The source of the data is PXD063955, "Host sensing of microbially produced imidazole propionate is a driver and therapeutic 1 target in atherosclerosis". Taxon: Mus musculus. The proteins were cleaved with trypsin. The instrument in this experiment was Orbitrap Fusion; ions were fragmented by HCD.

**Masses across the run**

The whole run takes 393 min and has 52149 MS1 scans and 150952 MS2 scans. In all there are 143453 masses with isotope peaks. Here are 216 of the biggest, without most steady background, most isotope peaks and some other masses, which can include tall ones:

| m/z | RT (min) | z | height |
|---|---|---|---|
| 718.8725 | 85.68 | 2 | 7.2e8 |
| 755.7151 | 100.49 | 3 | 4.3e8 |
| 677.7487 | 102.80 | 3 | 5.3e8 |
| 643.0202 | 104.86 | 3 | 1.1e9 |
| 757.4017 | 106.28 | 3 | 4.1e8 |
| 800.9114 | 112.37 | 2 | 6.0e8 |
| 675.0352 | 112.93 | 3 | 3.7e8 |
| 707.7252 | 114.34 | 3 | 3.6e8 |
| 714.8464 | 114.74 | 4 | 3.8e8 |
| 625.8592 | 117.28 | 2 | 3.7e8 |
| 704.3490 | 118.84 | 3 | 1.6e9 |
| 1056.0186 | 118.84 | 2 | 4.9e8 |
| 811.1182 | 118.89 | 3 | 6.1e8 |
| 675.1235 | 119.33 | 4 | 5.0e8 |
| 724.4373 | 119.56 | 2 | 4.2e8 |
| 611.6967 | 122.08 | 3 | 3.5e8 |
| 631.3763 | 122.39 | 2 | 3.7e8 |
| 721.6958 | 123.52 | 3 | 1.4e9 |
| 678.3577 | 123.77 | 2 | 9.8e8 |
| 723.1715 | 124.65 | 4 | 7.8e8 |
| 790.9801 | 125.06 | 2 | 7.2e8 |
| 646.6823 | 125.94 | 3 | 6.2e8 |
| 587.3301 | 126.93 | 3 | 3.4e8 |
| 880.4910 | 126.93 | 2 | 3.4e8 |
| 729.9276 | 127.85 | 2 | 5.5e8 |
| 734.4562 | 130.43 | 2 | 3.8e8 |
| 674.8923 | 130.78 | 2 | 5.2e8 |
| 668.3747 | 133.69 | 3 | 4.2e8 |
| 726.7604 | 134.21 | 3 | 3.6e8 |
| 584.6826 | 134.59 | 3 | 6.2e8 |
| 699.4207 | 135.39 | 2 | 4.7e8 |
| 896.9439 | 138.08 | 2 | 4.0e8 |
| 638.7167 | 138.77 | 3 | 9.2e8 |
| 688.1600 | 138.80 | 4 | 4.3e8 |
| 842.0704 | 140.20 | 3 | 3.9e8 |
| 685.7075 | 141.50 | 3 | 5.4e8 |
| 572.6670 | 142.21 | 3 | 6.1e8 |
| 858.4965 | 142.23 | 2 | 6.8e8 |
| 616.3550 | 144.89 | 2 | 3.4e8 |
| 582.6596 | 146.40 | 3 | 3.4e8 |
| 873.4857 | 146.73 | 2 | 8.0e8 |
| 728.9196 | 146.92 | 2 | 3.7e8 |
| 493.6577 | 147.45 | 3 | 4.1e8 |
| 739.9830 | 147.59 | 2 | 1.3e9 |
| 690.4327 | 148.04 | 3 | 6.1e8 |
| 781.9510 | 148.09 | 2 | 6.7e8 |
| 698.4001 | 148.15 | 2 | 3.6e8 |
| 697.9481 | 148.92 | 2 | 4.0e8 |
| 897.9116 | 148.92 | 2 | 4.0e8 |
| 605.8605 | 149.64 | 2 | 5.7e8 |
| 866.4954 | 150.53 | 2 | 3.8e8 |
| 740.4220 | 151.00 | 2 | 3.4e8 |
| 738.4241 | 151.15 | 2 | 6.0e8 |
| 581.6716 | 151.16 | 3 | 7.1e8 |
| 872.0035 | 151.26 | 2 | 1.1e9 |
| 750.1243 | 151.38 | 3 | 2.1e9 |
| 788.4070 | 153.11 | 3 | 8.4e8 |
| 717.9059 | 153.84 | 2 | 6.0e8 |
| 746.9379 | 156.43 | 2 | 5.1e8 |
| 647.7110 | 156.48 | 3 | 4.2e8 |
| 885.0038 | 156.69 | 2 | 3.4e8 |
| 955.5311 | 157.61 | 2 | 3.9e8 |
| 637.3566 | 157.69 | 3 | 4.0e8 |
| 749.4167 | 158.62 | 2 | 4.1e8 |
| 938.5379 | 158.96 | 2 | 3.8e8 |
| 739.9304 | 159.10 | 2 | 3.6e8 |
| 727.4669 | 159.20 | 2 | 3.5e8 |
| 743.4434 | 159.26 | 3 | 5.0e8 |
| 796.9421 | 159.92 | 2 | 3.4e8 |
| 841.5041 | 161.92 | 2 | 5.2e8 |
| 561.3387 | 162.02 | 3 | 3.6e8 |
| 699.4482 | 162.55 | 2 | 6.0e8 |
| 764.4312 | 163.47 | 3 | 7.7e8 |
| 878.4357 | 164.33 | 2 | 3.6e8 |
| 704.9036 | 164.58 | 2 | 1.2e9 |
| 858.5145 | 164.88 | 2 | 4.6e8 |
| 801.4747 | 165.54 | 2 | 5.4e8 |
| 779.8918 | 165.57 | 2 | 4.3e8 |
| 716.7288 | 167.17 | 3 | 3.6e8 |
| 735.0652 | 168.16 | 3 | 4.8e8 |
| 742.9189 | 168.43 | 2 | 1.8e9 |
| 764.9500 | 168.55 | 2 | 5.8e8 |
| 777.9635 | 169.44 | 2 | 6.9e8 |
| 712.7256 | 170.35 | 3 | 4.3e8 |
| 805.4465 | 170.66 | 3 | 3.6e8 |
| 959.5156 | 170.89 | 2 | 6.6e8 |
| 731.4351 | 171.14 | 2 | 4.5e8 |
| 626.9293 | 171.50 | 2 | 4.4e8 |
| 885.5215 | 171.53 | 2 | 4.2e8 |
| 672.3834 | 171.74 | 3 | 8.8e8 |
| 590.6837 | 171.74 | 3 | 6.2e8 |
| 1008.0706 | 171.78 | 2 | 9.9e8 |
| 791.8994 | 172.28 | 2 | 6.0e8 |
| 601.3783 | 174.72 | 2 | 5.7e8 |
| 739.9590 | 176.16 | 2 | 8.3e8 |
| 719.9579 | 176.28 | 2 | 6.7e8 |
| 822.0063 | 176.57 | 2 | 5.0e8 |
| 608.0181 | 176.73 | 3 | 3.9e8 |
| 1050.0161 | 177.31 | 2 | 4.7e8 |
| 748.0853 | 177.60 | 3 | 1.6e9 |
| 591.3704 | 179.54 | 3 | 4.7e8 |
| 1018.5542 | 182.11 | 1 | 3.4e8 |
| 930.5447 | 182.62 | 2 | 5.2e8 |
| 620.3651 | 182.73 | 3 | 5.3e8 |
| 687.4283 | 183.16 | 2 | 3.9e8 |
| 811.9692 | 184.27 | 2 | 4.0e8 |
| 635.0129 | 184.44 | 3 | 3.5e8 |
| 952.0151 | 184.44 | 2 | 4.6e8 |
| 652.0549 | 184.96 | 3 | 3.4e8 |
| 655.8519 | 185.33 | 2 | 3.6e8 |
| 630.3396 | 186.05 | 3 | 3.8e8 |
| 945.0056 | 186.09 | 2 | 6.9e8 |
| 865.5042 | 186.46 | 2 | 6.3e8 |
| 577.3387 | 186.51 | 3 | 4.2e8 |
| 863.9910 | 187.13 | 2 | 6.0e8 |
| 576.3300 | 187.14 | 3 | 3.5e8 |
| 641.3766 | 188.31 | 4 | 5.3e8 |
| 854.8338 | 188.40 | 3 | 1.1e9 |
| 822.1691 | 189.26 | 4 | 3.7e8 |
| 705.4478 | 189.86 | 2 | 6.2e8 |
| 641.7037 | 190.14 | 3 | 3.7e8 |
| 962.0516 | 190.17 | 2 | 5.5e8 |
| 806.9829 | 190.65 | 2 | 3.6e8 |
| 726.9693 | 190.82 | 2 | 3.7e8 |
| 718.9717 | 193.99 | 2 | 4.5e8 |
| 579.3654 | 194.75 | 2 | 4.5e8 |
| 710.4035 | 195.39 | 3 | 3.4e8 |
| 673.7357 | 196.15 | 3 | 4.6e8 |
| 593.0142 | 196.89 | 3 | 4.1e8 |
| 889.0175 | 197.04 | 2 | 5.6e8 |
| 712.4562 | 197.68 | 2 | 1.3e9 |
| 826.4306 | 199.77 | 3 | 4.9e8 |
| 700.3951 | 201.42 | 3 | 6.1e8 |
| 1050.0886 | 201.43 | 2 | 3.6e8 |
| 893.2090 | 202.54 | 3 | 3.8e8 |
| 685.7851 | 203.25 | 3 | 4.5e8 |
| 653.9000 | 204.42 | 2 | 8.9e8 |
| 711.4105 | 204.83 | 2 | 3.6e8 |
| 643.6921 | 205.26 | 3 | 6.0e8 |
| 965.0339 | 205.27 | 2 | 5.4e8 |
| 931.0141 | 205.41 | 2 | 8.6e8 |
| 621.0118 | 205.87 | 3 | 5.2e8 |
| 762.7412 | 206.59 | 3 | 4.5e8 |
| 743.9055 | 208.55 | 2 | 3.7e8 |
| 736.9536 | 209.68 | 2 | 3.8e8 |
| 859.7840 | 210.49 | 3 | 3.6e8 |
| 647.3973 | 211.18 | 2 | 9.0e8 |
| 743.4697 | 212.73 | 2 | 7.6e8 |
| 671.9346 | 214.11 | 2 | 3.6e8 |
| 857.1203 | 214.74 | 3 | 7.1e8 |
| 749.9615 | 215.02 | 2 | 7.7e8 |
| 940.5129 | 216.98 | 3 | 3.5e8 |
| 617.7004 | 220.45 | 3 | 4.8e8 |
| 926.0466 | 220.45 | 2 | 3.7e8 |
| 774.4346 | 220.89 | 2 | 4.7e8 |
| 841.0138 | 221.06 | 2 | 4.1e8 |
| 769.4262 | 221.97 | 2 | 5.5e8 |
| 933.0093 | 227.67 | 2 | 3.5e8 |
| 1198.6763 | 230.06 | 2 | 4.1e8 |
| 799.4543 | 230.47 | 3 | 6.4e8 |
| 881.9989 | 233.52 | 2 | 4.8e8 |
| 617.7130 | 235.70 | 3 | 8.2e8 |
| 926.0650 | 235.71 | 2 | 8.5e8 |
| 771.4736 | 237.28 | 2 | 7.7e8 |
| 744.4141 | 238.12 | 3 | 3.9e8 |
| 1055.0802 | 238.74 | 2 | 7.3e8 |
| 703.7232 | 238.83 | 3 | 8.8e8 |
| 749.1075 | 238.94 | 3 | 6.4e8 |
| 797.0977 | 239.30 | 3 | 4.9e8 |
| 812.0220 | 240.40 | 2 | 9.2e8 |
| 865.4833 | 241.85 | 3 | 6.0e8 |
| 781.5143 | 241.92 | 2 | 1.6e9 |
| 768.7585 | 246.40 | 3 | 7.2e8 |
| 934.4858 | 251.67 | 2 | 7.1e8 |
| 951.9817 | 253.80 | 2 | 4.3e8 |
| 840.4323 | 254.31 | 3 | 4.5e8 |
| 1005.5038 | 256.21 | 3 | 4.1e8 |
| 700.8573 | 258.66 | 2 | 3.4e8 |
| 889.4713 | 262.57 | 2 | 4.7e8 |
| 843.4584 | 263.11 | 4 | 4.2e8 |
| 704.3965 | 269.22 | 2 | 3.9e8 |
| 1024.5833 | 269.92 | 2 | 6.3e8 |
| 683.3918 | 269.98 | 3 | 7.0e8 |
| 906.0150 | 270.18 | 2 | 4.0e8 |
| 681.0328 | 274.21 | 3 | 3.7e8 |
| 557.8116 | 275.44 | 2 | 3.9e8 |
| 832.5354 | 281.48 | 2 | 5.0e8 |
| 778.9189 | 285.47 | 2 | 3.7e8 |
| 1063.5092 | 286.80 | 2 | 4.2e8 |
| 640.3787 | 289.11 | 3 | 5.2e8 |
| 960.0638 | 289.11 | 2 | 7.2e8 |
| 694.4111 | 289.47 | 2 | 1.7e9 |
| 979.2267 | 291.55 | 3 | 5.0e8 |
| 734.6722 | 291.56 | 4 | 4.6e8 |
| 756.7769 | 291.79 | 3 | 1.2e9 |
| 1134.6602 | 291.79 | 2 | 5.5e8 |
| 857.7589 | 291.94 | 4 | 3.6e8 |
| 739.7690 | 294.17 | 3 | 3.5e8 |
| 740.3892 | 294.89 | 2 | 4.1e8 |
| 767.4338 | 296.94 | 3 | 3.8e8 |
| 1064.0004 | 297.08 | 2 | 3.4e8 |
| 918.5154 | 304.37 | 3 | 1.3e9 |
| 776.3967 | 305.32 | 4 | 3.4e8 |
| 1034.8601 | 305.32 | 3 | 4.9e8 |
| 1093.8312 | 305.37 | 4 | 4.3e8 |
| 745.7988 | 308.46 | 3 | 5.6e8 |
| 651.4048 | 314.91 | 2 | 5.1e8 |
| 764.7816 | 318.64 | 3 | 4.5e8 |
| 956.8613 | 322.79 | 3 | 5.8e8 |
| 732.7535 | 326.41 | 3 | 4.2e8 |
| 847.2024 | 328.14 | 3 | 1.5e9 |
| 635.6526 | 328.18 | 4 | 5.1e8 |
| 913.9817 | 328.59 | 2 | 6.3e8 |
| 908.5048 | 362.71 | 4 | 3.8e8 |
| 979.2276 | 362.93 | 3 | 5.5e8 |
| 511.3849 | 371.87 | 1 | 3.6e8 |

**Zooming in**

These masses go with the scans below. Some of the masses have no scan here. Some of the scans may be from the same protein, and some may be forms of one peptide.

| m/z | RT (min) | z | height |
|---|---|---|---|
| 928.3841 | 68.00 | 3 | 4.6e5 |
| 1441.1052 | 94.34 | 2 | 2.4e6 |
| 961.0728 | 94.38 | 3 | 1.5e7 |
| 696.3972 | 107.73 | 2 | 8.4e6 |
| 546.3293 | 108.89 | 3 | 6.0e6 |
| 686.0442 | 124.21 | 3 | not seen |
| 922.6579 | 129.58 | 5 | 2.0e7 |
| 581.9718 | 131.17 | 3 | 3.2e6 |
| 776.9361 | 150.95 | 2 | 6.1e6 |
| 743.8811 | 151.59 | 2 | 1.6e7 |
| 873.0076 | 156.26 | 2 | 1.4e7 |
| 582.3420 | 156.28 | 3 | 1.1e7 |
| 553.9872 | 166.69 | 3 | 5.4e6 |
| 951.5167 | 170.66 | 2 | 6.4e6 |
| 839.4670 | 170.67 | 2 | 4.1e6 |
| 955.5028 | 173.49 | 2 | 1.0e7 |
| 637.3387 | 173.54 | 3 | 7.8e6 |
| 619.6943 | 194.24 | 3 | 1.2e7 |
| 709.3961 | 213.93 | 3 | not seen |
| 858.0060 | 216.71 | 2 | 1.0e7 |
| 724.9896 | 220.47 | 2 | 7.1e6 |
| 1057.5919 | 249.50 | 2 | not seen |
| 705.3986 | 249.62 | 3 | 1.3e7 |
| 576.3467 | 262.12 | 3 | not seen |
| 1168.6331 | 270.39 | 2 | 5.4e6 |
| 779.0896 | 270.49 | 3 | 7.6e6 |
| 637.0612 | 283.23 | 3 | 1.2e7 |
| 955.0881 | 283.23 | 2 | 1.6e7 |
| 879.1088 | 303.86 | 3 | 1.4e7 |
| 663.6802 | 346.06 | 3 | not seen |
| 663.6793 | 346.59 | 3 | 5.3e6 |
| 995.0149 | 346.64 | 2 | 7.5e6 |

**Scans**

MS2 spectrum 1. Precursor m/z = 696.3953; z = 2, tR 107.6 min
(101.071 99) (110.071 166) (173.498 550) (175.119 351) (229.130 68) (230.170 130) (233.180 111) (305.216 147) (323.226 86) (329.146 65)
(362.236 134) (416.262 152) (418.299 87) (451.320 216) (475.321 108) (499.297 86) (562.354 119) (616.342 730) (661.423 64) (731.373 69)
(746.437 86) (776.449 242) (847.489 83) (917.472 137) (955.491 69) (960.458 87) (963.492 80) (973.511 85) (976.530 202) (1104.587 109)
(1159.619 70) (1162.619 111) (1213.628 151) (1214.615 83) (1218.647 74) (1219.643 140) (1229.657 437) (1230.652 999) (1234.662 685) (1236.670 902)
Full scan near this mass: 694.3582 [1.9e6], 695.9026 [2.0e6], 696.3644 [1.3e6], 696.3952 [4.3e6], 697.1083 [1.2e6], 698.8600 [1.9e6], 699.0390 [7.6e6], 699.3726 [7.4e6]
Likeliest peptide: (+304.21)-GISVDAEQIR
Assignment confidence: 99%
Protein: HEAT repeat-containing protein 1 (Heatr1, G3X9B1)
Explained peaks: 101.07 imm(Q), 175.12 y_1, 305.22 tag ion, 329.15 internal-AEQ, 362.24 b_1, 416.26 y_3, 475.32 b_2, 562.35 b_3, 616.34 y_5, 661.42 b_4, 731.37 y_6, 776.45 b_5, 847.49 b_6, 917.47 y_8, 976.53 b_7, 1104.59 b_8

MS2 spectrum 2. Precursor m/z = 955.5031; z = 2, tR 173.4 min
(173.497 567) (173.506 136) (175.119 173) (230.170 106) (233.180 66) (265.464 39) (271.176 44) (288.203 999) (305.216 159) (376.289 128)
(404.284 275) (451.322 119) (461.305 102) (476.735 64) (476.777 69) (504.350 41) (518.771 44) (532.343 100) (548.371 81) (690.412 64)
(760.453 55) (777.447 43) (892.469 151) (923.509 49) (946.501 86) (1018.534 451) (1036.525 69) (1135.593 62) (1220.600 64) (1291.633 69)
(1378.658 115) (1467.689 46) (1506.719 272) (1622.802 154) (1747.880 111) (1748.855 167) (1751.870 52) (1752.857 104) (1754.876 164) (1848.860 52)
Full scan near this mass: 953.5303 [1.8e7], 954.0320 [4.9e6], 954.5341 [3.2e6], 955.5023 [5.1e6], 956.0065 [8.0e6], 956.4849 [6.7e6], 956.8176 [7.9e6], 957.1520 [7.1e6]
Likeliest peptide: (+304.21)-VGASASDGSVC(+57.02)VLDLR
Assignment confidence: 99%
Protein: F-box-like/WD repeat-containing protein TBL1X (Tbl1x, Q9QXE7) (or a close relative)
Explained peaks: 175.12 y_1, 271.18 y_2-NH3, 288.20 y_2, 305.22 tag ion, 376.29 a_1, 404.28 b_1, 461.31 b_2, 504.35 a_3, 532.34 b_3, 690.41 b_5, 777.45 b_6, 892.47 b_7, 946.50 precursor-H2O(2+), 1018.53 y_9, 1036.53 b_9, 1135.59 b_10, 1220.60 y_11, 1291.63 y_12, 1378.66 y_13, 1506.72 y_15, 1622.80 b_14

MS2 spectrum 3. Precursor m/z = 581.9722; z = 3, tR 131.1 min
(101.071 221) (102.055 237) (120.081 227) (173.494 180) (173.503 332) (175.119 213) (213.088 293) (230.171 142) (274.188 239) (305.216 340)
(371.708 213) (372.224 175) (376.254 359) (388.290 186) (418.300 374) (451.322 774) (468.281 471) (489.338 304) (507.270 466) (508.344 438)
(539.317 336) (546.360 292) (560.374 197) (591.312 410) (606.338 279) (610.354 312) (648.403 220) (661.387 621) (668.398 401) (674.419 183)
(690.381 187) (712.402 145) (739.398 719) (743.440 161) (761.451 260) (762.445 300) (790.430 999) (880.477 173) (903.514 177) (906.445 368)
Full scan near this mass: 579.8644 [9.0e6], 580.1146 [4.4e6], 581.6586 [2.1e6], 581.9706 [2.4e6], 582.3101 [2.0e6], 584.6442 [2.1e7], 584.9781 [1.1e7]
Likeliest peptide: (+304.21)-AYAEVDGQVFQGR
Assignment confidence: 99%
Protein: Probable RNA-binding protein 19 (Rbm19, Q8R3C6)
Explained peaks: 101.07 imm(Q), 102.06 imm(E), 120.08 imm(F), 175.12 y_1, 305.22 tag ion, 376.25 b_1, 507.27 y_4, 539.32 b_2, 606.34 y_5, 610.35 b_3, 739.40 b_4, 906.45 y_8

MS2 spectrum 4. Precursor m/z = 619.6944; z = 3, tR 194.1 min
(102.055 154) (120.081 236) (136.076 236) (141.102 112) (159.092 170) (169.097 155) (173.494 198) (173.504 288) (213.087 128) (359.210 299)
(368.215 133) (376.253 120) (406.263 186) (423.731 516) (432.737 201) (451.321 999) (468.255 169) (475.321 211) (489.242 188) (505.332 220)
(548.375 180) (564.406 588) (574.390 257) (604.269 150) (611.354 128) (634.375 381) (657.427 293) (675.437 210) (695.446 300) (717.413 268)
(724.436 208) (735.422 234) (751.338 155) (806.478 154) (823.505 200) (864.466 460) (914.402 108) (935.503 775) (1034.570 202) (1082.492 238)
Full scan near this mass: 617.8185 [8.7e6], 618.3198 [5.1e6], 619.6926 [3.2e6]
Likeliest peptide: (+304.21)-TVETEAVQMLK(+304.21)
Assignment confidence: 99%
Protein: Serine/threonine-protein phosphatase 2A 56 kDa regulatory subunit (Ppp2r5d, Q7TNL5)
Explained peaks: 102.06 imm(E), 406.26 b_1, 451.32 y_1, 505.33 b_2, 564.41 y_2, 634.38 b_3, 695.45 y_3, 717.41 b_4-H2O, 735.42 b_4, 806.48 y_4-NH3, 823.51 y_4, 864.47 b_5, 935.50 b_6, 1034.57 b_7

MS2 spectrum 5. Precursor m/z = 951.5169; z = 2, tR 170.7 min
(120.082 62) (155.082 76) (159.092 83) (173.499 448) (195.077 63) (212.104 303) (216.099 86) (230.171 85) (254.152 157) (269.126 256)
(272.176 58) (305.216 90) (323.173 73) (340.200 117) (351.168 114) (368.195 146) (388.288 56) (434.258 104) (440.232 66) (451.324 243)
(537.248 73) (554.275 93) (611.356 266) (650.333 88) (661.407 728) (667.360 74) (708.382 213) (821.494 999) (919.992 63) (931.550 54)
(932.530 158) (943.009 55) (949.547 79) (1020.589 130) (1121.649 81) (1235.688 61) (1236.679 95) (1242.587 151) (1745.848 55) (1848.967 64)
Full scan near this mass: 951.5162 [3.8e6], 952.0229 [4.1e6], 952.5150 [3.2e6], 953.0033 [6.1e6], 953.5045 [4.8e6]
Likeliest peptide: NPGVWLNTAQPLC(+57.02)K(+304.21)
Assignment confidence: 99%
Protein: Methyl-CpG-binding domain protein 3 (Mbd3, Q9Z2D8)
Explained peaks: 155.08 internal-PG, 159.09 imm(W), 195.08 b_2-NH3, 212.10 b_2, 216.10 internal-NT, 254.15 internal-PGV, 269.13 b_3, 305.22 tag ion, 340.20 a_4, 351.17 b_4-NH3, 368.20 b_4, 440.23 internal-PGVW, 451.32 y_1, 537.25 b_5-NH3, 554.28 b_5, 611.36 y_2, 650.33 b_6-NH3, 667.36 b_6, 821.49 y_4, 932.53 y_5-NH3, 943.01 precursor-NH3(2+), 949.55 y_5, 1020.59 y_6, 1121.65 y_7, 1235.69 y_8

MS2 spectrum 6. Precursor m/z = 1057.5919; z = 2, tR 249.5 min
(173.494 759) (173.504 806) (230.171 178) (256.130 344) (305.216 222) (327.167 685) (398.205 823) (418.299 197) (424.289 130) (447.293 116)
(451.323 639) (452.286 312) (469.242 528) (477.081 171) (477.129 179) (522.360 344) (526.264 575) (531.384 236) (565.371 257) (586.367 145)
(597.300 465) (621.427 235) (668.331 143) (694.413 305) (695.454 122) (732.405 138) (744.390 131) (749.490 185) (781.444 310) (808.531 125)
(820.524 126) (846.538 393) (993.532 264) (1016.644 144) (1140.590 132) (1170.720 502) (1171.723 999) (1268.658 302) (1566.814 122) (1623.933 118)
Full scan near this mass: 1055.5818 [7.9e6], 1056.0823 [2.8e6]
Likeliest peptide: (+304.21)-FLESPDFQPNIAK(+304.21)
Assignment confidence: 99%
Protein: Serine/threonine-protein phosphatase 2A 56 kDa regulatory subunit (Ppp2r5d, Q7TNL5)
Explained peaks: 305.22 tag ion, 424.29 a_1, 451.32 y_1, 452.29 b_1, 522.36 y_2, 565.37 b_2, 694.41 b_3, 749.49 y_4, 781.44 b_4, 846.54 y_5, 993.53 b_6, 1140.59 b_7, 1268.66 b_8

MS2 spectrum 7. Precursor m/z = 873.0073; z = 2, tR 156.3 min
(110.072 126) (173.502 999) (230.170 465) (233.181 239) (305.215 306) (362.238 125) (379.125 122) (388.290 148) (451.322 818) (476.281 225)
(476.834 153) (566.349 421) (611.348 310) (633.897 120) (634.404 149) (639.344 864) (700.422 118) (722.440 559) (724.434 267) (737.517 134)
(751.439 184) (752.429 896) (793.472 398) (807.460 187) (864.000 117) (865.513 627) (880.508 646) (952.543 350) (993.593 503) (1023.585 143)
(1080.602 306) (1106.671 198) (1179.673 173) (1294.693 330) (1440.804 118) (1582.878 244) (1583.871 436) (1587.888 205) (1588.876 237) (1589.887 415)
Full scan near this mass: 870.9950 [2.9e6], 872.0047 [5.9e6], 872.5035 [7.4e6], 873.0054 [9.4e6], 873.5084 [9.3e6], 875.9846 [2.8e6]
Likeliest peptide: (+304.21)-GNYILSAGVDK(+304.21)
Assignment confidence: 99%
Protein: F-box-like/WD repeat-containing protein TBL1X (Tbl1x, Q9QXE7)
Explained peaks: 305.22 tag ion, 362.24 b_1, 451.32 y_1, 476.28 b_2, 566.35 y_2, 611.35 a_3, 639.34 b_3, 722.44 y_4, 724.43 a_4, 752.43 b_4, 793.47 y_5, 864.00 precursor-H2O(2+), 865.51 b_5, 880.51 y_6, 952.54 b_6, 993.59 y_7, 1023.59 b_7, 1080.60 b_8, 1106.67 y_8, 1179.67 b_9, 1294.69 b_10

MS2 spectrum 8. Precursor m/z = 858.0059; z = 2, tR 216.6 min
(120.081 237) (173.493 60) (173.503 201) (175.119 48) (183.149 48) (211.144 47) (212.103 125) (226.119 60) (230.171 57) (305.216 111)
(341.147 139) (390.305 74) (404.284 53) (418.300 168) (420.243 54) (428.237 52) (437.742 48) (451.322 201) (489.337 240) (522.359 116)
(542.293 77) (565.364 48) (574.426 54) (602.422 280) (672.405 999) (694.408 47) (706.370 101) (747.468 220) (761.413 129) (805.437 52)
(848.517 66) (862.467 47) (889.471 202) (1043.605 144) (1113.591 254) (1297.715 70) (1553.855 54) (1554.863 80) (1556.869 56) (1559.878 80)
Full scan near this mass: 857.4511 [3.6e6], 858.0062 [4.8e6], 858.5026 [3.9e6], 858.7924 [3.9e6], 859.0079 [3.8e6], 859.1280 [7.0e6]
Likeliest peptide: (+304.21)-LALPQTDPSLLSR
Assignment confidence: 90%
Protein: HEAT repeat-containing protein 1 (Heatr1, G3X9B1)
Explained peaks: 175.12 y_1, 183.15 internal-LP-CO, 211.14 internal-LP, 226.12 internal-PQ, 305.22 tag ion, 390.31 a_1, 418.30 b_1, 489.34 b_2, 574.43 a_3, 602.42 b_3, 672.41 y_6, 1043.61 b_7, 1113.59 y_10, 1297.72 y_12
Likely also present: (+304.21)-DATNVGDEGGFAPNILENK(+304.21), 3+, precursor 857.12. Ions: 451.32 y_1, 565.36 y_2, 694.41 y_3, 706.37 b_4, 805.44 b_5, 862.47 b_6

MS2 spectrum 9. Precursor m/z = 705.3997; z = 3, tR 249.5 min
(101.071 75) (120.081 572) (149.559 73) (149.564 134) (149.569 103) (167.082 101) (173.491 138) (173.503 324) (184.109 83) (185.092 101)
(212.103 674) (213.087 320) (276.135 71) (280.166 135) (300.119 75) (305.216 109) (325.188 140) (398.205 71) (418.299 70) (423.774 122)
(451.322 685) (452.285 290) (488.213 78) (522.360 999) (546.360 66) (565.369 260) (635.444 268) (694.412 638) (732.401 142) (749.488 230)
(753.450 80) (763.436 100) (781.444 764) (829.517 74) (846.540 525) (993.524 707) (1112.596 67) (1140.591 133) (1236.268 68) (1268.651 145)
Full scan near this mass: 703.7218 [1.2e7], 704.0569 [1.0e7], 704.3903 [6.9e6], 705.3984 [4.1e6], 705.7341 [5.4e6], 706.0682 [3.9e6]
Same neutral mass as scan 6, at another charge and at about the same time. Recurring here: that scan's b_4, b_6, b_7, b_8, y_1, y_2, y_4 and y_5.
Likeliest peptide: (+304.21)-FLESPDFQPNIAK(+304.21)
Assignment confidence: 99%
Protein: Serine/threonine-protein phosphatase 2A 56 kDa regulatory subunit (Ppp2r5d, Q7TNL5)
Explained peaks: 101.07 imm(Q), 120.08 imm(F), 167.08 internal-SP-H2O, 184.11 internal-PN-CO, 185.09 internal-SP, 212.10 internal-PN, 213.09 internal-PD, 276.14 internal-FQ, 300.12 internal-SPD, 305.22 tag ion, 325.19 internal-PNI, 423.77 y_5(2+), 451.32 y_1, 452.29 b_1, 488.21 internal-PDFQ, 522.36 y_2, 565.37 b_2, 635.44 y_3, 694.41 b_3, 749.49 y_4, 753.45 a_4, 763.44 b_4-H2O, 781.44 b_4, 829.52 y_5-NH3, 846.54 y_5, 993.52 b_6, 1112.60 a_7, 1140.59 b_7, 1268.65 b_8

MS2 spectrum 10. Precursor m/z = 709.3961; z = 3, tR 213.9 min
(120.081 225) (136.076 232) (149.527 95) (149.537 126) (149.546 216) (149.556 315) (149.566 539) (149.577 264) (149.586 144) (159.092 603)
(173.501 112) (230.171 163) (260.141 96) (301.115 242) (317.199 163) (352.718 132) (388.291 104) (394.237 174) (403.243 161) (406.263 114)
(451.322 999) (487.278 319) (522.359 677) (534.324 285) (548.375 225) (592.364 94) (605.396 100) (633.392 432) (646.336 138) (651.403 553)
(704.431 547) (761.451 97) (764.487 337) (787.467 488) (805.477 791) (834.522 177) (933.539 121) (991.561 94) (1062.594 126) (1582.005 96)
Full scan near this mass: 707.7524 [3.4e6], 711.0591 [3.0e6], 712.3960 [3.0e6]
Likeliest peptide: (+304.21)-TQVATWANDALEAK(+304.21)
Assignment confidence: 99%
Protein: Probable RNA-binding protein 19 (Rbm19, Q8R3C6)
Explained peaks: 159.09 imm(W), 301.12 internal-AND, 317.20 y_3-H2O(2+), 406.26 b_1, 451.32 y_1, 522.36 y_2, 534.32 b_2, 605.40 a_3, 633.39 b_3, 651.40 y_3, 704.43 b_4, 764.49 y_4, 787.47 b_5-H2O, 805.48 b_5, 991.56 b_6, 1062.59 b_7

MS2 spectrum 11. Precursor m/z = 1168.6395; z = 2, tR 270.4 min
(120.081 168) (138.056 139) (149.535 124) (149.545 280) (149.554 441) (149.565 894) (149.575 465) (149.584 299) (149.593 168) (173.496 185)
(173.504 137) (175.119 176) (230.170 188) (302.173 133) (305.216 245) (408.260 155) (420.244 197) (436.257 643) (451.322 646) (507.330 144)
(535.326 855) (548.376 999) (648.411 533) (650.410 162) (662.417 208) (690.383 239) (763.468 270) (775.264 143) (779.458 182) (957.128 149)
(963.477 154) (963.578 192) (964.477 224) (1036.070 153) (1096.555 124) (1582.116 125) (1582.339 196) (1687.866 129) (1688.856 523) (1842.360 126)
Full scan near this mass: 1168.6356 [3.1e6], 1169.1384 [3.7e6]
Likeliest peptide: (+304.21)-MVIPALIQSDTGDSVEVTR isolated at M+1
Assignment confidence: 75%
Alternative assignments: anything else - 25%
Protein: HEAT repeat-containing protein 1 (Heatr1, G3X9B1), if the peptide is right
Explained peaks: 175.12 y_1, 305.22 tag ion, 408.26 a_1, 436.26 b_1, 507.33 a_2, 535.33 b_2, 648.41 b_3, 690.38 y_6, 963.48 y_9, 964.48 y_9 isotope, 1687.87 y_16, 1688.86 y_16 isotope

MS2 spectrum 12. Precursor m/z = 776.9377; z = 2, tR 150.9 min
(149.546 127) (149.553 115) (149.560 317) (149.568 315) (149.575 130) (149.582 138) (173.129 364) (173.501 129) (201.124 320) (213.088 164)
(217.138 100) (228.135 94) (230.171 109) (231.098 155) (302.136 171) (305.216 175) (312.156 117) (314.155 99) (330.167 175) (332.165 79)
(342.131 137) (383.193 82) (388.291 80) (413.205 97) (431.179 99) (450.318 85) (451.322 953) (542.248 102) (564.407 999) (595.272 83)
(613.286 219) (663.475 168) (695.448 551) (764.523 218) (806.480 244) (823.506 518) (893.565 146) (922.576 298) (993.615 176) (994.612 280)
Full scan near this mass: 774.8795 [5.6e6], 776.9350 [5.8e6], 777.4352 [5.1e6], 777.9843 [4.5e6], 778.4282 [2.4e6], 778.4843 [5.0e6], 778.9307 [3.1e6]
Relative to scan 4, the neutral mass is about 304.20 Da lighter. Shared peaks include scan 4's y_1, y_2, y_3 and y_4. Moved by the same mass: that scan's b_3 to 330.17.
Likeliest peptide: TVETEAVQMLK(+304.21)
Assignment confidence: 99%
Protein: Serine/threonine-protein phosphatase 2A 56 kDa regulatory subunit (Ppp2r5d, Q7TNL5)
Explained peaks: 173.13 a_2, 201.12 b_2, 213.09 internal-ET-H2O, 228.14 internal-VQ, 231.10 internal-ET, 302.14 internal-TEA, 305.22 tag ion, 312.16 b_3-H2O, 330.17 b_3, 413.21 b_4-H2O, 431.18 internal-ETEA, 451.32 y_1, 542.25 b_5-H2O, 564.41 y_2, 613.29 b_6-H2O, 695.45 y_3, 806.48 y_4-NH3, 823.51 y_4, 922.58 y_5, 993.62 y_6

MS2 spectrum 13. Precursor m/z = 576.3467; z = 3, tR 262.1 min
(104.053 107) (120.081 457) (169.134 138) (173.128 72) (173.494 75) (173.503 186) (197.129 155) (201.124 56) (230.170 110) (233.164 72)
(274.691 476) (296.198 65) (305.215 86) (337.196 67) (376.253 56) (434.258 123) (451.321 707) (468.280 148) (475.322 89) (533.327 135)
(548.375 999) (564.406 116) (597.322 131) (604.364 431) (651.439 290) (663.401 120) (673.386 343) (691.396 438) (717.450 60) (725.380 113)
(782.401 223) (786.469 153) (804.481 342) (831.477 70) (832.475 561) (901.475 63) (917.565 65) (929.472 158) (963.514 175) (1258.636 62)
Likeliest peptide: (+304.21)-EVASLLFDPK(+304.21)
Assignment confidence: 99%
Protein: HEAT repeat-containing protein 1 (Heatr1, G3X9B1)
Explained peaks: 120.08 imm(F), 173.13 internal-SL-CO, 201.12 internal-SL, 274.69 y_2(2+), 305.22 tag ion, 434.26 b_1, 451.32 y_1, 533.33 b_2, 548.38 y_2, 604.36 b_3, 663.40 y_3, 673.39 b_4-H2O, 691.40 b_4, 786.47 b_5-H2O, 804.48 b_5, 917.57 b_6

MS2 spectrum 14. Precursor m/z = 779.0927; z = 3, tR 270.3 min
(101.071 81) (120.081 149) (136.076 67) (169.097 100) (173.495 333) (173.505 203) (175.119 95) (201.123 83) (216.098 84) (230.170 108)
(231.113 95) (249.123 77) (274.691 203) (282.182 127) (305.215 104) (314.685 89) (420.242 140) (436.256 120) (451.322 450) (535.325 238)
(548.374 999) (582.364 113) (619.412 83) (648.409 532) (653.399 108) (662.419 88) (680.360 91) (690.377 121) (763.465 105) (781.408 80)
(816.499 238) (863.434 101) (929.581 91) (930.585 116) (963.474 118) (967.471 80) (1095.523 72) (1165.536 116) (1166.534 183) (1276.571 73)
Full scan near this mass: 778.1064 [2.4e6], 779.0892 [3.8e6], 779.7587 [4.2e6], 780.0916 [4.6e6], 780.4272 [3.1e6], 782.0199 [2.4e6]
Likeliest peptide: (+304.21)-MVIPALIQSDTGDSVEVTR
Assignment confidence: 99%
Protein: HEAT repeat-containing protein 1 (Heatr1, G3X9B1)
Explained peaks: 101.07 imm(Q), 175.12 y_1, 282.18 internal-IPA, 305.22 tag ion, 436.26 b_1, 535.33 b_2, 648.41 b_3, 690.38 y_6, 816.50 b_5, 929.58 b_6, 963.47 y_9, 1165.54 y_11, 1276.57 y_12-NH3
Likely also present: (+304.21)-DPYTGEQISLFQAMK(+304.21), 3+, precursor 779.42. Ions: 451.32 y_1, 582.36 y_2, 653.40 y_3, 680.36 b_3, 781.41 b_4, 967.47 b_6, 1095.52 b_7

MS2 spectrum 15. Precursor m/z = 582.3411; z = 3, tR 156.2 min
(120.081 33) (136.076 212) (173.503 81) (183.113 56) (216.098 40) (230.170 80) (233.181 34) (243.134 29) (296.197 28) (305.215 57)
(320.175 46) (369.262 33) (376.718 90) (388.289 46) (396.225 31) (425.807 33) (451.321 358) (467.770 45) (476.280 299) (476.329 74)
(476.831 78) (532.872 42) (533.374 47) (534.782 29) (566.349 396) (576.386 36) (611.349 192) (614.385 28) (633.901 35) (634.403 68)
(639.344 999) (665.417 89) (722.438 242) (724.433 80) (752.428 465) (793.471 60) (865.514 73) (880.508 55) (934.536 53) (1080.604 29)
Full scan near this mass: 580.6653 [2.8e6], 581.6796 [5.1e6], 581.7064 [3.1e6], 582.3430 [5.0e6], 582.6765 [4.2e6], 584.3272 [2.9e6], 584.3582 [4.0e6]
Same neutral mass as scan 7, at another charge and at about the same time. The peaks in common include scan 7's b_4, b_5, b_8, y_1, y_2, y_4, y_5 and y_6.
Likeliest peptide: (+304.21)-GNYILSAGVDK(+304.21)
Assignment confidence: 99%
Protein: F-box-like/WD repeat-containing protein TBL1X (Tbl1x, Q9QXE7)
Explained peaks: 136.08 imm(Y), 216.10 internal-SAG, 305.22 tag ion, 451.32 y_1, 476.28 b_2, 566.35 y_2, 611.35 a_3, 639.34 b_3, 665.42 y_3, 722.44 y_4, 724.43 a_4, 752.43 b_4, 793.47 y_5, 865.51 b_5, 880.51 y_6, 934.54 b_6-H2O, 1080.60 b_8

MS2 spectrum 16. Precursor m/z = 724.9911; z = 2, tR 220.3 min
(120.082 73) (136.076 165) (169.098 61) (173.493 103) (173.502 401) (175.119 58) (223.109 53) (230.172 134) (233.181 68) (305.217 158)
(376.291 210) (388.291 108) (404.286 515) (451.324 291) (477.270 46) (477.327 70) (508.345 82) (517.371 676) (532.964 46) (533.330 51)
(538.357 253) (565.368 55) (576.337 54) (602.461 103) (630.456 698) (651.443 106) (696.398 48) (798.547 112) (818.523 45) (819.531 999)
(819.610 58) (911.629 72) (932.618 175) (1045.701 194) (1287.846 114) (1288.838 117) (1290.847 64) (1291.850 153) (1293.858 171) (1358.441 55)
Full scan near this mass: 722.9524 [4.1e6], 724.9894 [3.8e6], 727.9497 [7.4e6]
Likeliest peptide: (+304.21)-VLLPAISK(+304.21)
Assignment confidence: 99%
Protein: HEAT repeat-containing protein 1 (Heatr1, G3X9B1)
Explained peaks: 169.10 internal-PA, 305.22 tag ion, 376.29 a_1, 404.29 b_1, 451.32 y_1, 517.37 b_2, 538.36 y_2, 602.46 a_3, 630.46 b_3, 651.44 y_3, 798.55 b_5, 819.53 y_5, 911.63 b_6, 932.62 y_6, 1045.70 y_7

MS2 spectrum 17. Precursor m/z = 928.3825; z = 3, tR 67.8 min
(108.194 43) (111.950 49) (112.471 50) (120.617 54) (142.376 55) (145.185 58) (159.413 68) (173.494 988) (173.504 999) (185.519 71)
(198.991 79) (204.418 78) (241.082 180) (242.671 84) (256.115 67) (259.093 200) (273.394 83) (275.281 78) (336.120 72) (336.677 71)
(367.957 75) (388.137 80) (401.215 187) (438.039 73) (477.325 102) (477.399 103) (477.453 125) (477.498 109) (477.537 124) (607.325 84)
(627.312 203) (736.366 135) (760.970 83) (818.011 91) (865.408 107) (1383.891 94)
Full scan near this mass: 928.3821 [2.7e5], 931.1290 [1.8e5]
Likeliest peptide: (+304.21)-AC(+57.02)AEEEEEEEEEEEEPEPER isolated at M+1
Assignment confidence: 90%
Protein: Methyl-CpG-binding domain protein 3 (Mbd3, Q9Z2D8)
Explained peaks: 401.22 y_3, 607.33 b_3, 627.31 y_5, 736.37 b_4, 865.41 b_5

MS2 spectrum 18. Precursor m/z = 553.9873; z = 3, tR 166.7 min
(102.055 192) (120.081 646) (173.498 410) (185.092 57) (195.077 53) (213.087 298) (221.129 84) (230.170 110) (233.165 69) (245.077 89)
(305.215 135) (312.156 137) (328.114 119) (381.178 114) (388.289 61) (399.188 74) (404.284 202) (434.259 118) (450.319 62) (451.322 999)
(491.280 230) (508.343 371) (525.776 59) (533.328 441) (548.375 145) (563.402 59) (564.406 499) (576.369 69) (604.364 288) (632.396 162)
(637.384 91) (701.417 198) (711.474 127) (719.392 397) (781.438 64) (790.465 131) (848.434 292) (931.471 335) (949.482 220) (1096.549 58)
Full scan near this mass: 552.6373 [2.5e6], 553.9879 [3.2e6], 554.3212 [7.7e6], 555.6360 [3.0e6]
Likeliest peptide: (+304.21)-EGIDETFIK(+304.21)
Assignment confidence: 99%
Protein: HEAT repeat-containing protein 1 (Heatr1, G3X9B1)
Explained peaks: 102.06 imm(E), 120.08 imm(F), 245.08 internal-DE, 305.22 tag ion, 434.26 b_1, 451.32 y_1, 491.28 b_2, 564.41 y_2, 576.37 a_3, 604.36 b_3, 711.47 y_3, 719.39 b_4, 848.43 b_5, 931.47 b_6-H2O, 949.48 b_6, 1096.55 b_7

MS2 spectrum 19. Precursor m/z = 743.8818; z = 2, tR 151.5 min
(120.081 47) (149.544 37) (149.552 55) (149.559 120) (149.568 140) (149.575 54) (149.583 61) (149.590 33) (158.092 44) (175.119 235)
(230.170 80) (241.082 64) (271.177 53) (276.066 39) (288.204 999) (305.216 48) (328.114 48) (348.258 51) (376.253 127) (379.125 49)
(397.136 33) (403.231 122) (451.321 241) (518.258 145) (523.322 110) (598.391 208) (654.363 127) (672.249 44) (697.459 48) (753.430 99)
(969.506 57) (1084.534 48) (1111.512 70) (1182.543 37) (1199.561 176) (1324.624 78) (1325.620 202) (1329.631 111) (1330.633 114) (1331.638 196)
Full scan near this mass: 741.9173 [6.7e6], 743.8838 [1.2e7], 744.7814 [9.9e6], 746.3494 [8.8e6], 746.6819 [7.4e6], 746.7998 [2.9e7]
Likeliest peptide: (+304.21)-AFMVTDDDIR
Assignment confidence: 99%
Protein: Methyl-CpG-binding domain protein 3 (Mbd3, Q9Z2D8)
Explained peaks: 120.08 imm(F), 158.09 y_1-NH3, 175.12 y_1, 271.18 y_2-NH3, 288.20 y_2, 305.22 tag ion, 348.26 a_1, 376.25 b_1, 403.23 y_3, 518.26 y_4, 523.32 b_2, 654.36 b_3, 753.43 b_4, 969.51 b_6, 1084.53 b_7, 1111.51 y_9, 1199.56 b_8

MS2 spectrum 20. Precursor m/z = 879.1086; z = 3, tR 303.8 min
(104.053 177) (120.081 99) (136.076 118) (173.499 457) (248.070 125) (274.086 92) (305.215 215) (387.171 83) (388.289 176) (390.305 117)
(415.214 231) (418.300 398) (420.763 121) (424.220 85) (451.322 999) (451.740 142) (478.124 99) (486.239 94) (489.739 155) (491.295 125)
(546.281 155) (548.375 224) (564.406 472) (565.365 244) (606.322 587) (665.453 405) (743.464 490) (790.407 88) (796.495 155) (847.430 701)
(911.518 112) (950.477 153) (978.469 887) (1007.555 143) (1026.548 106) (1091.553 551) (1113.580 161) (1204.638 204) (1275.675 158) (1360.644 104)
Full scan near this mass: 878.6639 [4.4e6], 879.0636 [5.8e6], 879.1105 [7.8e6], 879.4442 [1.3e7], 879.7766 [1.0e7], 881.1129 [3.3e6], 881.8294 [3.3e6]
Likeliest peptide: (+304.21)-WDPSGMLLASC(+57.02)SDDMTLK(+304.21)
Assignment confidence: 99%
Protein: F-box-like/WD repeat-containing protein TBL1X (Tbl1x, Q9QXE7)
Explained peaks: 104.05 imm(M), 248.07 internal-SC(+57.02), 305.22 tag ion, 451.32 y_1, 478.12 internal-C(+57.02)SDD, 486.24 internal-PSGML, 491.30 b_1, 564.41 y_2, 606.32 b_2, 665.45 y_3, 790.41 b_4, 796.50 y_4, 847.43 b_5, 911.52 y_5, 950.48 a_6, 978.47 b_6, 1026.55 y_6, 1091.55 b_7, 1113.58 y_7, 1204.64 b_8, 1275.68 b_9, 1360.64 y_9

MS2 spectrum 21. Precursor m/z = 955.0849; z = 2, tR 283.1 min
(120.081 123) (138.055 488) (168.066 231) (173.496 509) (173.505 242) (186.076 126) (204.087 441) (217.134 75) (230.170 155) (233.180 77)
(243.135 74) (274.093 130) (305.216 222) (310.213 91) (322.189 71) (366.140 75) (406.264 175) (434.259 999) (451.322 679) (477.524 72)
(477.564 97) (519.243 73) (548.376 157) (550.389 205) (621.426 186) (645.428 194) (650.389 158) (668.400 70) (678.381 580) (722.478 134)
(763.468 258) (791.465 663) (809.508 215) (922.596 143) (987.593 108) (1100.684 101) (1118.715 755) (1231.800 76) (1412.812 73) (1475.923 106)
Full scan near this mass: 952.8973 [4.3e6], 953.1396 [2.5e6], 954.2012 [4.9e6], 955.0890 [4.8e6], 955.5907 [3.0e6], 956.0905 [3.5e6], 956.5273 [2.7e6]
Likeliest peptide: (+304.21)-EPFIPVLSTAVK(+304.21)
Assignment confidence: 99%
Protein: HEAT repeat-containing protein 1 (Heatr1, G3X9B1)
Explained peaks: 120.08 imm(F), 305.22 tag ion, 310.21 internal-IPV, 406.26 a_1, 434.26 b_1, 451.32 y_1, 550.39 y_2, 621.43 y_3, 650.39 a_3, 678.38 b_3, 722.48 y_4, 763.47 a_4, 791.47 b_4, 809.51 y_5, 922.60 y_6, 987.59 b_6, 1118.72 y_8, 1231.80 y_9, 1475.92 y_11

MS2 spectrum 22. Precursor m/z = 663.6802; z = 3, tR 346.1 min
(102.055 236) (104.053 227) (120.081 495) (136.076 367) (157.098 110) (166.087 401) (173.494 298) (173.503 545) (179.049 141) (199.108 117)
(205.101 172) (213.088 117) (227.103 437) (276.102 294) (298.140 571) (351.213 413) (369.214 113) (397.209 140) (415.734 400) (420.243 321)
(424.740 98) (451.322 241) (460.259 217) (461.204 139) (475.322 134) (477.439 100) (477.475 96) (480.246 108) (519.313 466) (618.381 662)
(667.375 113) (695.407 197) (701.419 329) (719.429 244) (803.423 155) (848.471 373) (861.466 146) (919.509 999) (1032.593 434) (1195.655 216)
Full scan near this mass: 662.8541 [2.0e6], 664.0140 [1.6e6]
Likeliest peptide: (+304.21)-DVVTEAIYPEAVTMF
Assignment confidence: 99%
Protein: Serine/threonine-protein phosphatase 2A 56 kDa regulatory subunit (Ppp2r5d, Q7TNL5)
Explained peaks: 102.06 imm(E), 104.05 imm(M), 120.08 imm(F), 136.08 imm(Y), 166.09 y_1, 199.11 internal-PE-CO, 227.10 internal-PE, 298.14 internal-PEA, 397.21 internal-PEAV, 420.24 b_1, 461.20 internal-YPEA, 519.31 b_2, 618.38 b_3, 701.42 b_4-H2O, 719.43 b_4, 848.47 b_5, 919.51 b_6, 1032.59 b_7, 1195.66 b_8

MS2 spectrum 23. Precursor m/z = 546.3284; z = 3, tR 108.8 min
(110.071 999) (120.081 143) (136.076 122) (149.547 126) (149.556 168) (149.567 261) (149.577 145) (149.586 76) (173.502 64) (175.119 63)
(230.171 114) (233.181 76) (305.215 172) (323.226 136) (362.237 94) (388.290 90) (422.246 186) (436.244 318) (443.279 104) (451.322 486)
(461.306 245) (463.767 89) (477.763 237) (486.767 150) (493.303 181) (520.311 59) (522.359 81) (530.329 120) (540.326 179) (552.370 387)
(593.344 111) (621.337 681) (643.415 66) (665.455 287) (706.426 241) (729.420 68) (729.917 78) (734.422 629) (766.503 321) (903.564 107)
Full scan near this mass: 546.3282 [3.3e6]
Likeliest peptide: (+304.21)-GVC(+57.02)IHTLTK(+304.21)
Assignment confidence: 99%
Protein: F-box-like/WD repeat-containing protein TBL1X (Tbl1x, Q9QXE7)
Explained peaks: 110.07 imm(H), 305.22 tag ion, 362.24 b_1, 436.24 b_5(2+), 443.28 y_5-H2O(2+), 451.32 y_1, 461.31 b_2, 477.76 b_6-H2O(2+), 486.77 b_6(2+), 540.33 precursor-H2O(3+), 552.37 y_2, 593.34 a_3, 621.34 b_3, 665.46 y_3, 706.43 a_4, 734.42 b_4, 766.50 y_4, 903.56 y_5

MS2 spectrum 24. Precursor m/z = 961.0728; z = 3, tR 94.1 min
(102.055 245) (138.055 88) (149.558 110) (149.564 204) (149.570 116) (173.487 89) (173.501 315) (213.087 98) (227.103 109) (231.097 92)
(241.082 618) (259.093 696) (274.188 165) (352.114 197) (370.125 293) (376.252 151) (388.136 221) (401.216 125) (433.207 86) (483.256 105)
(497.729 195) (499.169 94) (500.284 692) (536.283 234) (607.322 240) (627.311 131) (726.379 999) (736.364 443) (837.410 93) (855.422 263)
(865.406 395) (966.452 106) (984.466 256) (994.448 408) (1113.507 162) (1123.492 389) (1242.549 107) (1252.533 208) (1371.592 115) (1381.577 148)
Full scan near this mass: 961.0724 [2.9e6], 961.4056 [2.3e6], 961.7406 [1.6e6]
Likeliest peptide: (+304.21)-AC(+57.02)AEEEEEEEEEEEEPEPERV
Assignment confidence: 99%
Protein: Methyl-CpG-binding domain protein 3 (Mbd3, Q9Z2D8)
Explained peaks: 102.06 imm(E), 227.10 internal-EP, 231.10 internal-EE-CO, 241.08 internal-EE-H2O, 259.09 internal-EE, 274.19 y_2, 370.13 internal-EEE-H2O, 376.25 b_1, 388.14 internal-EEE, 483.26 y_4-NH3, 500.28 y_4, 536.28 b_2, 607.32 b_3, 726.38 y_6, 736.36 b_4, 837.41 y_7-H2O, 855.42 y_7, 865.41 b_5, 966.45 y_8-H2O, 984.47 y_8, 994.45 b_6, 1113.51 y_9, 1123.49 b_7, 1242.55 y_10, 1252.53 b_8, 1371.59 y_11, 1381.58 b_9

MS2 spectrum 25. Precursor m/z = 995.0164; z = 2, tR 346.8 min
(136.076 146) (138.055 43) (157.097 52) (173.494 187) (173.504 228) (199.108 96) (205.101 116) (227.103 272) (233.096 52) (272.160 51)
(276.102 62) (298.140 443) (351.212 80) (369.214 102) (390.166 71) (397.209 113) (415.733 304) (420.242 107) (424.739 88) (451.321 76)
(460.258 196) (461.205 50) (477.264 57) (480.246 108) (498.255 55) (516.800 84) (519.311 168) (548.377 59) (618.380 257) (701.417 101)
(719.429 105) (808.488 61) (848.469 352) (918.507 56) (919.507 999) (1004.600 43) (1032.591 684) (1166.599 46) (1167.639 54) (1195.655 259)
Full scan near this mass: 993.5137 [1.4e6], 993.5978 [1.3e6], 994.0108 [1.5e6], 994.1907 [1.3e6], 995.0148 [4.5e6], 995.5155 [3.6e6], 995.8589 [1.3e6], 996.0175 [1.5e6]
Same neutral mass as scan 22, in a different charge state. Recurring here: scan 22's b_1, b_2, b_3, b_4, b_5, b_6, b_7 and b_8.
Likeliest peptide: (+304.21)-DVVTEAIYPEAVTMF
Assignment confidence: 99%
Protein: Serine/threonine-protein phosphatase 2A 56 kDa regulatory subunit (Ppp2r5d, Q7TNL5)
Explained peaks: 136.08 imm(Y), 199.11 internal-PE-CO, 205.10 internal-TM-CO, 227.10 internal-PE, 233.10 internal-TM, 272.16 internal-AVT, 298.14 internal-PEA, 390.17 internal-YPE, 397.21 internal-PEAV, 420.24 b_1, 461.21 internal-YPEA, 498.26 internal-PEAVT, 519.31 b_2, 618.38 b_3, 701.42 b_4-H2O, 719.43 b_4, 848.47 b_5, 919.51 b_6, 1004.60 a_7, 1032.59 b_7, 1195.66 b_8

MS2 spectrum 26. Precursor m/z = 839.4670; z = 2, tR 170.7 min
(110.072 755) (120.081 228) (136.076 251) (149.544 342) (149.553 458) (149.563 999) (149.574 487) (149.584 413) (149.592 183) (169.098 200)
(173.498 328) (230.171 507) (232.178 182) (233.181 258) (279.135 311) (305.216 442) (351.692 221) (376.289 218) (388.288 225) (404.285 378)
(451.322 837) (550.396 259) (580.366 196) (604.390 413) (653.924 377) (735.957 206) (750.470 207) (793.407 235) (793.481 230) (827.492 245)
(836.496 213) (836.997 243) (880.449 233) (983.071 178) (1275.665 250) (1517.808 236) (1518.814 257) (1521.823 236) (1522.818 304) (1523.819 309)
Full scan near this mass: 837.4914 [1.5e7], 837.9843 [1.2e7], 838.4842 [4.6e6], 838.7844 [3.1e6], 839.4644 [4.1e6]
Likeliest peptide: (+304.21)-VTMEDTFVK(+304.21)
Assignment confidence: 30%
Alternative assignments: anything else - 70%
Protein: HEAT repeat-containing protein 1 (Heatr1, G3X9B1), if the peptide is right
Explained peaks: 120.08 imm(F), 305.22 tag ion, 376.29 a_1, 404.29 b_1, 451.32 y_1, 550.40 y_2, 880.45 b_5

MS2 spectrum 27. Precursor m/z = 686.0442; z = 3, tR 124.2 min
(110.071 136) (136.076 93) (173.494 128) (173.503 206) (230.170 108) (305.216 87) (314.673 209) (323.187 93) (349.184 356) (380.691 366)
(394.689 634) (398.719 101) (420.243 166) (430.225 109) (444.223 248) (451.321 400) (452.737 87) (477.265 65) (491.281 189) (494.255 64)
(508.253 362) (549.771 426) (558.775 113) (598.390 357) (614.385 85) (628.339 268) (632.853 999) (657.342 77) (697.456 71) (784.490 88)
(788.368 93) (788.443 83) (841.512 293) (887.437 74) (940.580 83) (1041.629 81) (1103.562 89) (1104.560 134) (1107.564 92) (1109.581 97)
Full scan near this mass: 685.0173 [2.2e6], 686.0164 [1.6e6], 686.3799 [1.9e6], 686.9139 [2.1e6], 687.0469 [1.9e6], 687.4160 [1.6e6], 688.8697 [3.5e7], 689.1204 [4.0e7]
Likeliest peptide: (+304.21)-DAHC(+57.02)VQTVGSVFK(+304.21)
Assignment confidence: 99%
Protein: HEAT repeat-containing protein 1 (Heatr1, G3X9B1)
Explained peaks: 110.07 imm(H), 305.22 tag ion, 314.67 b_3(2+), 394.69 b_4(2+), 420.24 b_1, 444.22 b_5(2+), 451.32 y_1, 491.28 b_2, 508.25 b_6(2+), 549.77 b_7-H2O(2+), 558.78 b_7(2+), 598.39 y_2, 628.34 b_3, 697.46 y_3, 784.49 y_4, 788.37 b_4, 841.51 y_5, 887.44 b_5, 940.58 y_6, 1041.63 y_7

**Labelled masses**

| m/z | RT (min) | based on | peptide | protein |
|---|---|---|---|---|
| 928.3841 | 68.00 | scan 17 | (+304.21)-AC(+57.02)AEEEEEEEEEEEEPEPER isolated at M+1 | Mbd3 |
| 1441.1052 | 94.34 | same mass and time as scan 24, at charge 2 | (+304.21)-AC(+57.02)AEEEEEEEEEEEEPEPERV | Mbd3 |
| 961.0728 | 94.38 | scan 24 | (+304.21)-AC(+57.02)AEEEEEEEEEEEEPEPERV | Mbd3 |
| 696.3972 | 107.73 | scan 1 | (+304.21)-GISVDAEQIR | Heatr1 |
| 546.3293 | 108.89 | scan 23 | (+304.21)-GVC(+57.02)IHTLTK(+304.21) | Tbl1x |
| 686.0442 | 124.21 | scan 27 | (+304.21)-DAHC(+57.02)VQTVGSVFK(+304.21) | Heatr1 |
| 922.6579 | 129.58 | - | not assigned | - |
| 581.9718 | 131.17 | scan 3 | (+304.21)-AYAEVDGQVFQGR | Rbm19 |
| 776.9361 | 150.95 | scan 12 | TVETEAVQMLK(+304.21) | Ppp2r5d |
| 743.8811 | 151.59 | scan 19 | (+304.21)-AFMVTDDDIR | Mbd3 |
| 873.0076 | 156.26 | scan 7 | (+304.21)-GNYILSAGVDK(+304.21) | Tbl1x |
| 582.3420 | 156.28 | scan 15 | (+304.21)-GNYILSAGVDK(+304.21) | Tbl1x |
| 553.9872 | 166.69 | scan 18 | (+304.21)-EGIDETFIK(+304.21) | Heatr1 |
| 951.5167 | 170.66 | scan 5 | NPGVWLNTAQPLC(+57.02)K(+304.21) | Mbd3 |
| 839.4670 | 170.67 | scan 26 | (+304.21)-VTMEDTFVK(+304.21) (only a guess) | Heatr1, if the peptide is right |
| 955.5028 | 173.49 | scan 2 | (+304.21)-VGASASDGSVC(+57.02)VLDLR | Tbl1x (or a close relative) |
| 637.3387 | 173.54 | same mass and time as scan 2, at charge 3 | (+304.21)-VGASASDGSVC(+57.02)VLDLR | Tbl1x (or a close relative) |
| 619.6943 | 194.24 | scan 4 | (+304.21)-TVETEAVQMLK(+304.21) | Ppp2r5d |
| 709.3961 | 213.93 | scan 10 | (+304.21)-TQVATWANDALEAK(+304.21) | Rbm19 |
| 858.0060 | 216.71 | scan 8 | (+304.21)-LALPQTDPSLLSR | Heatr1 |
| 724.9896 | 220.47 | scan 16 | (+304.21)-VLLPAISK(+304.21) | Heatr1 |
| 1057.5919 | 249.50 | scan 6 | (+304.21)-FLESPDFQPNIAK(+304.21) | Ppp2r5d |
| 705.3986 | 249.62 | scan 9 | (+304.21)-FLESPDFQPNIAK(+304.21) | Ppp2r5d |
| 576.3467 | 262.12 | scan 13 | (+304.21)-EVASLLFDPK(+304.21) | Heatr1 |
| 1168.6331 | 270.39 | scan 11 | (+304.21)-MVIPALIQSDTGDSVEVTR isolated at M+1 (uncertain) | Heatr1, if the peptide is right |
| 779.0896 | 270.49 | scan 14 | (+304.21)-MVIPALIQSDTGDSVEVTR | Heatr1 |
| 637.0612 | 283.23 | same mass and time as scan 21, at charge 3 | (+304.21)-EPFIPVLSTAVK(+304.21) | Heatr1 |
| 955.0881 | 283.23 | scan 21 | (+304.21)-EPFIPVLSTAVK(+304.21) | Heatr1 |
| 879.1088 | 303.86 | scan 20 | (+304.21)-WDPSGMLLASC(+57.02)SDDMTLK(+304.21) | Tbl1x |
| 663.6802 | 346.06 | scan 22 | (+304.21)-DVVTEAIYPEAVTMF | Ppp2r5d |
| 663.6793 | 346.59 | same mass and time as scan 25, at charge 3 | (+304.21)-DVVTEAIYPEAVTMF | Ppp2r5d |
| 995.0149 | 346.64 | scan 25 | (+304.21)-DVVTEAIYPEAVTMF | Ppp2r5d |

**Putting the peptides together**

- Scans 1, 8, 13, 14, 16, 18, 21 and 27: 8 peptides of HEAT repeat-containing protein 1 (Heatr1, G3X9B1). These scans cover residues 11-23, 25-34, 511-519, 1140-1162, 1352-1370, 1686-1697 and 1820-1827 of its 2143 residues. Scans 11 and 26 may belong here too.
- Scans 2, 7, 15, 20 and 23: 4 peptides of F-box-like/WD repeat-containing protein TBL1X (Tbl1x, Q9QXE7). These scans cover residues 291-301, 370-387, 445-453 and 511-526 of its 527 residues. 1 of the peptides could also come from a close relative.
- Scans 3 and 10: 2 peptides of Probable RNA-binding protein 19 (Rbm19, Q8R3C6). These scans cover residues 143-156 and 457-469 of its 952 residues.
- Scans 4, 6, 9, 12, 22 and 25: 3 peptides of Serine/threonine-protein phosphatase 2A 56 kDa regulatory subunit (Ppp2r5d, Q7TNL5). These scans cover residues 154-168, 213-225 and 543-553 of its 595 residues.
- Scans 5, 17, 19 and 24: 4 peptides of Methyl-CpG-binding domain protein 3 (Mbd3, Q9Z2D8). These scans cover residues 203-226 and 265-285 of its 285 residues.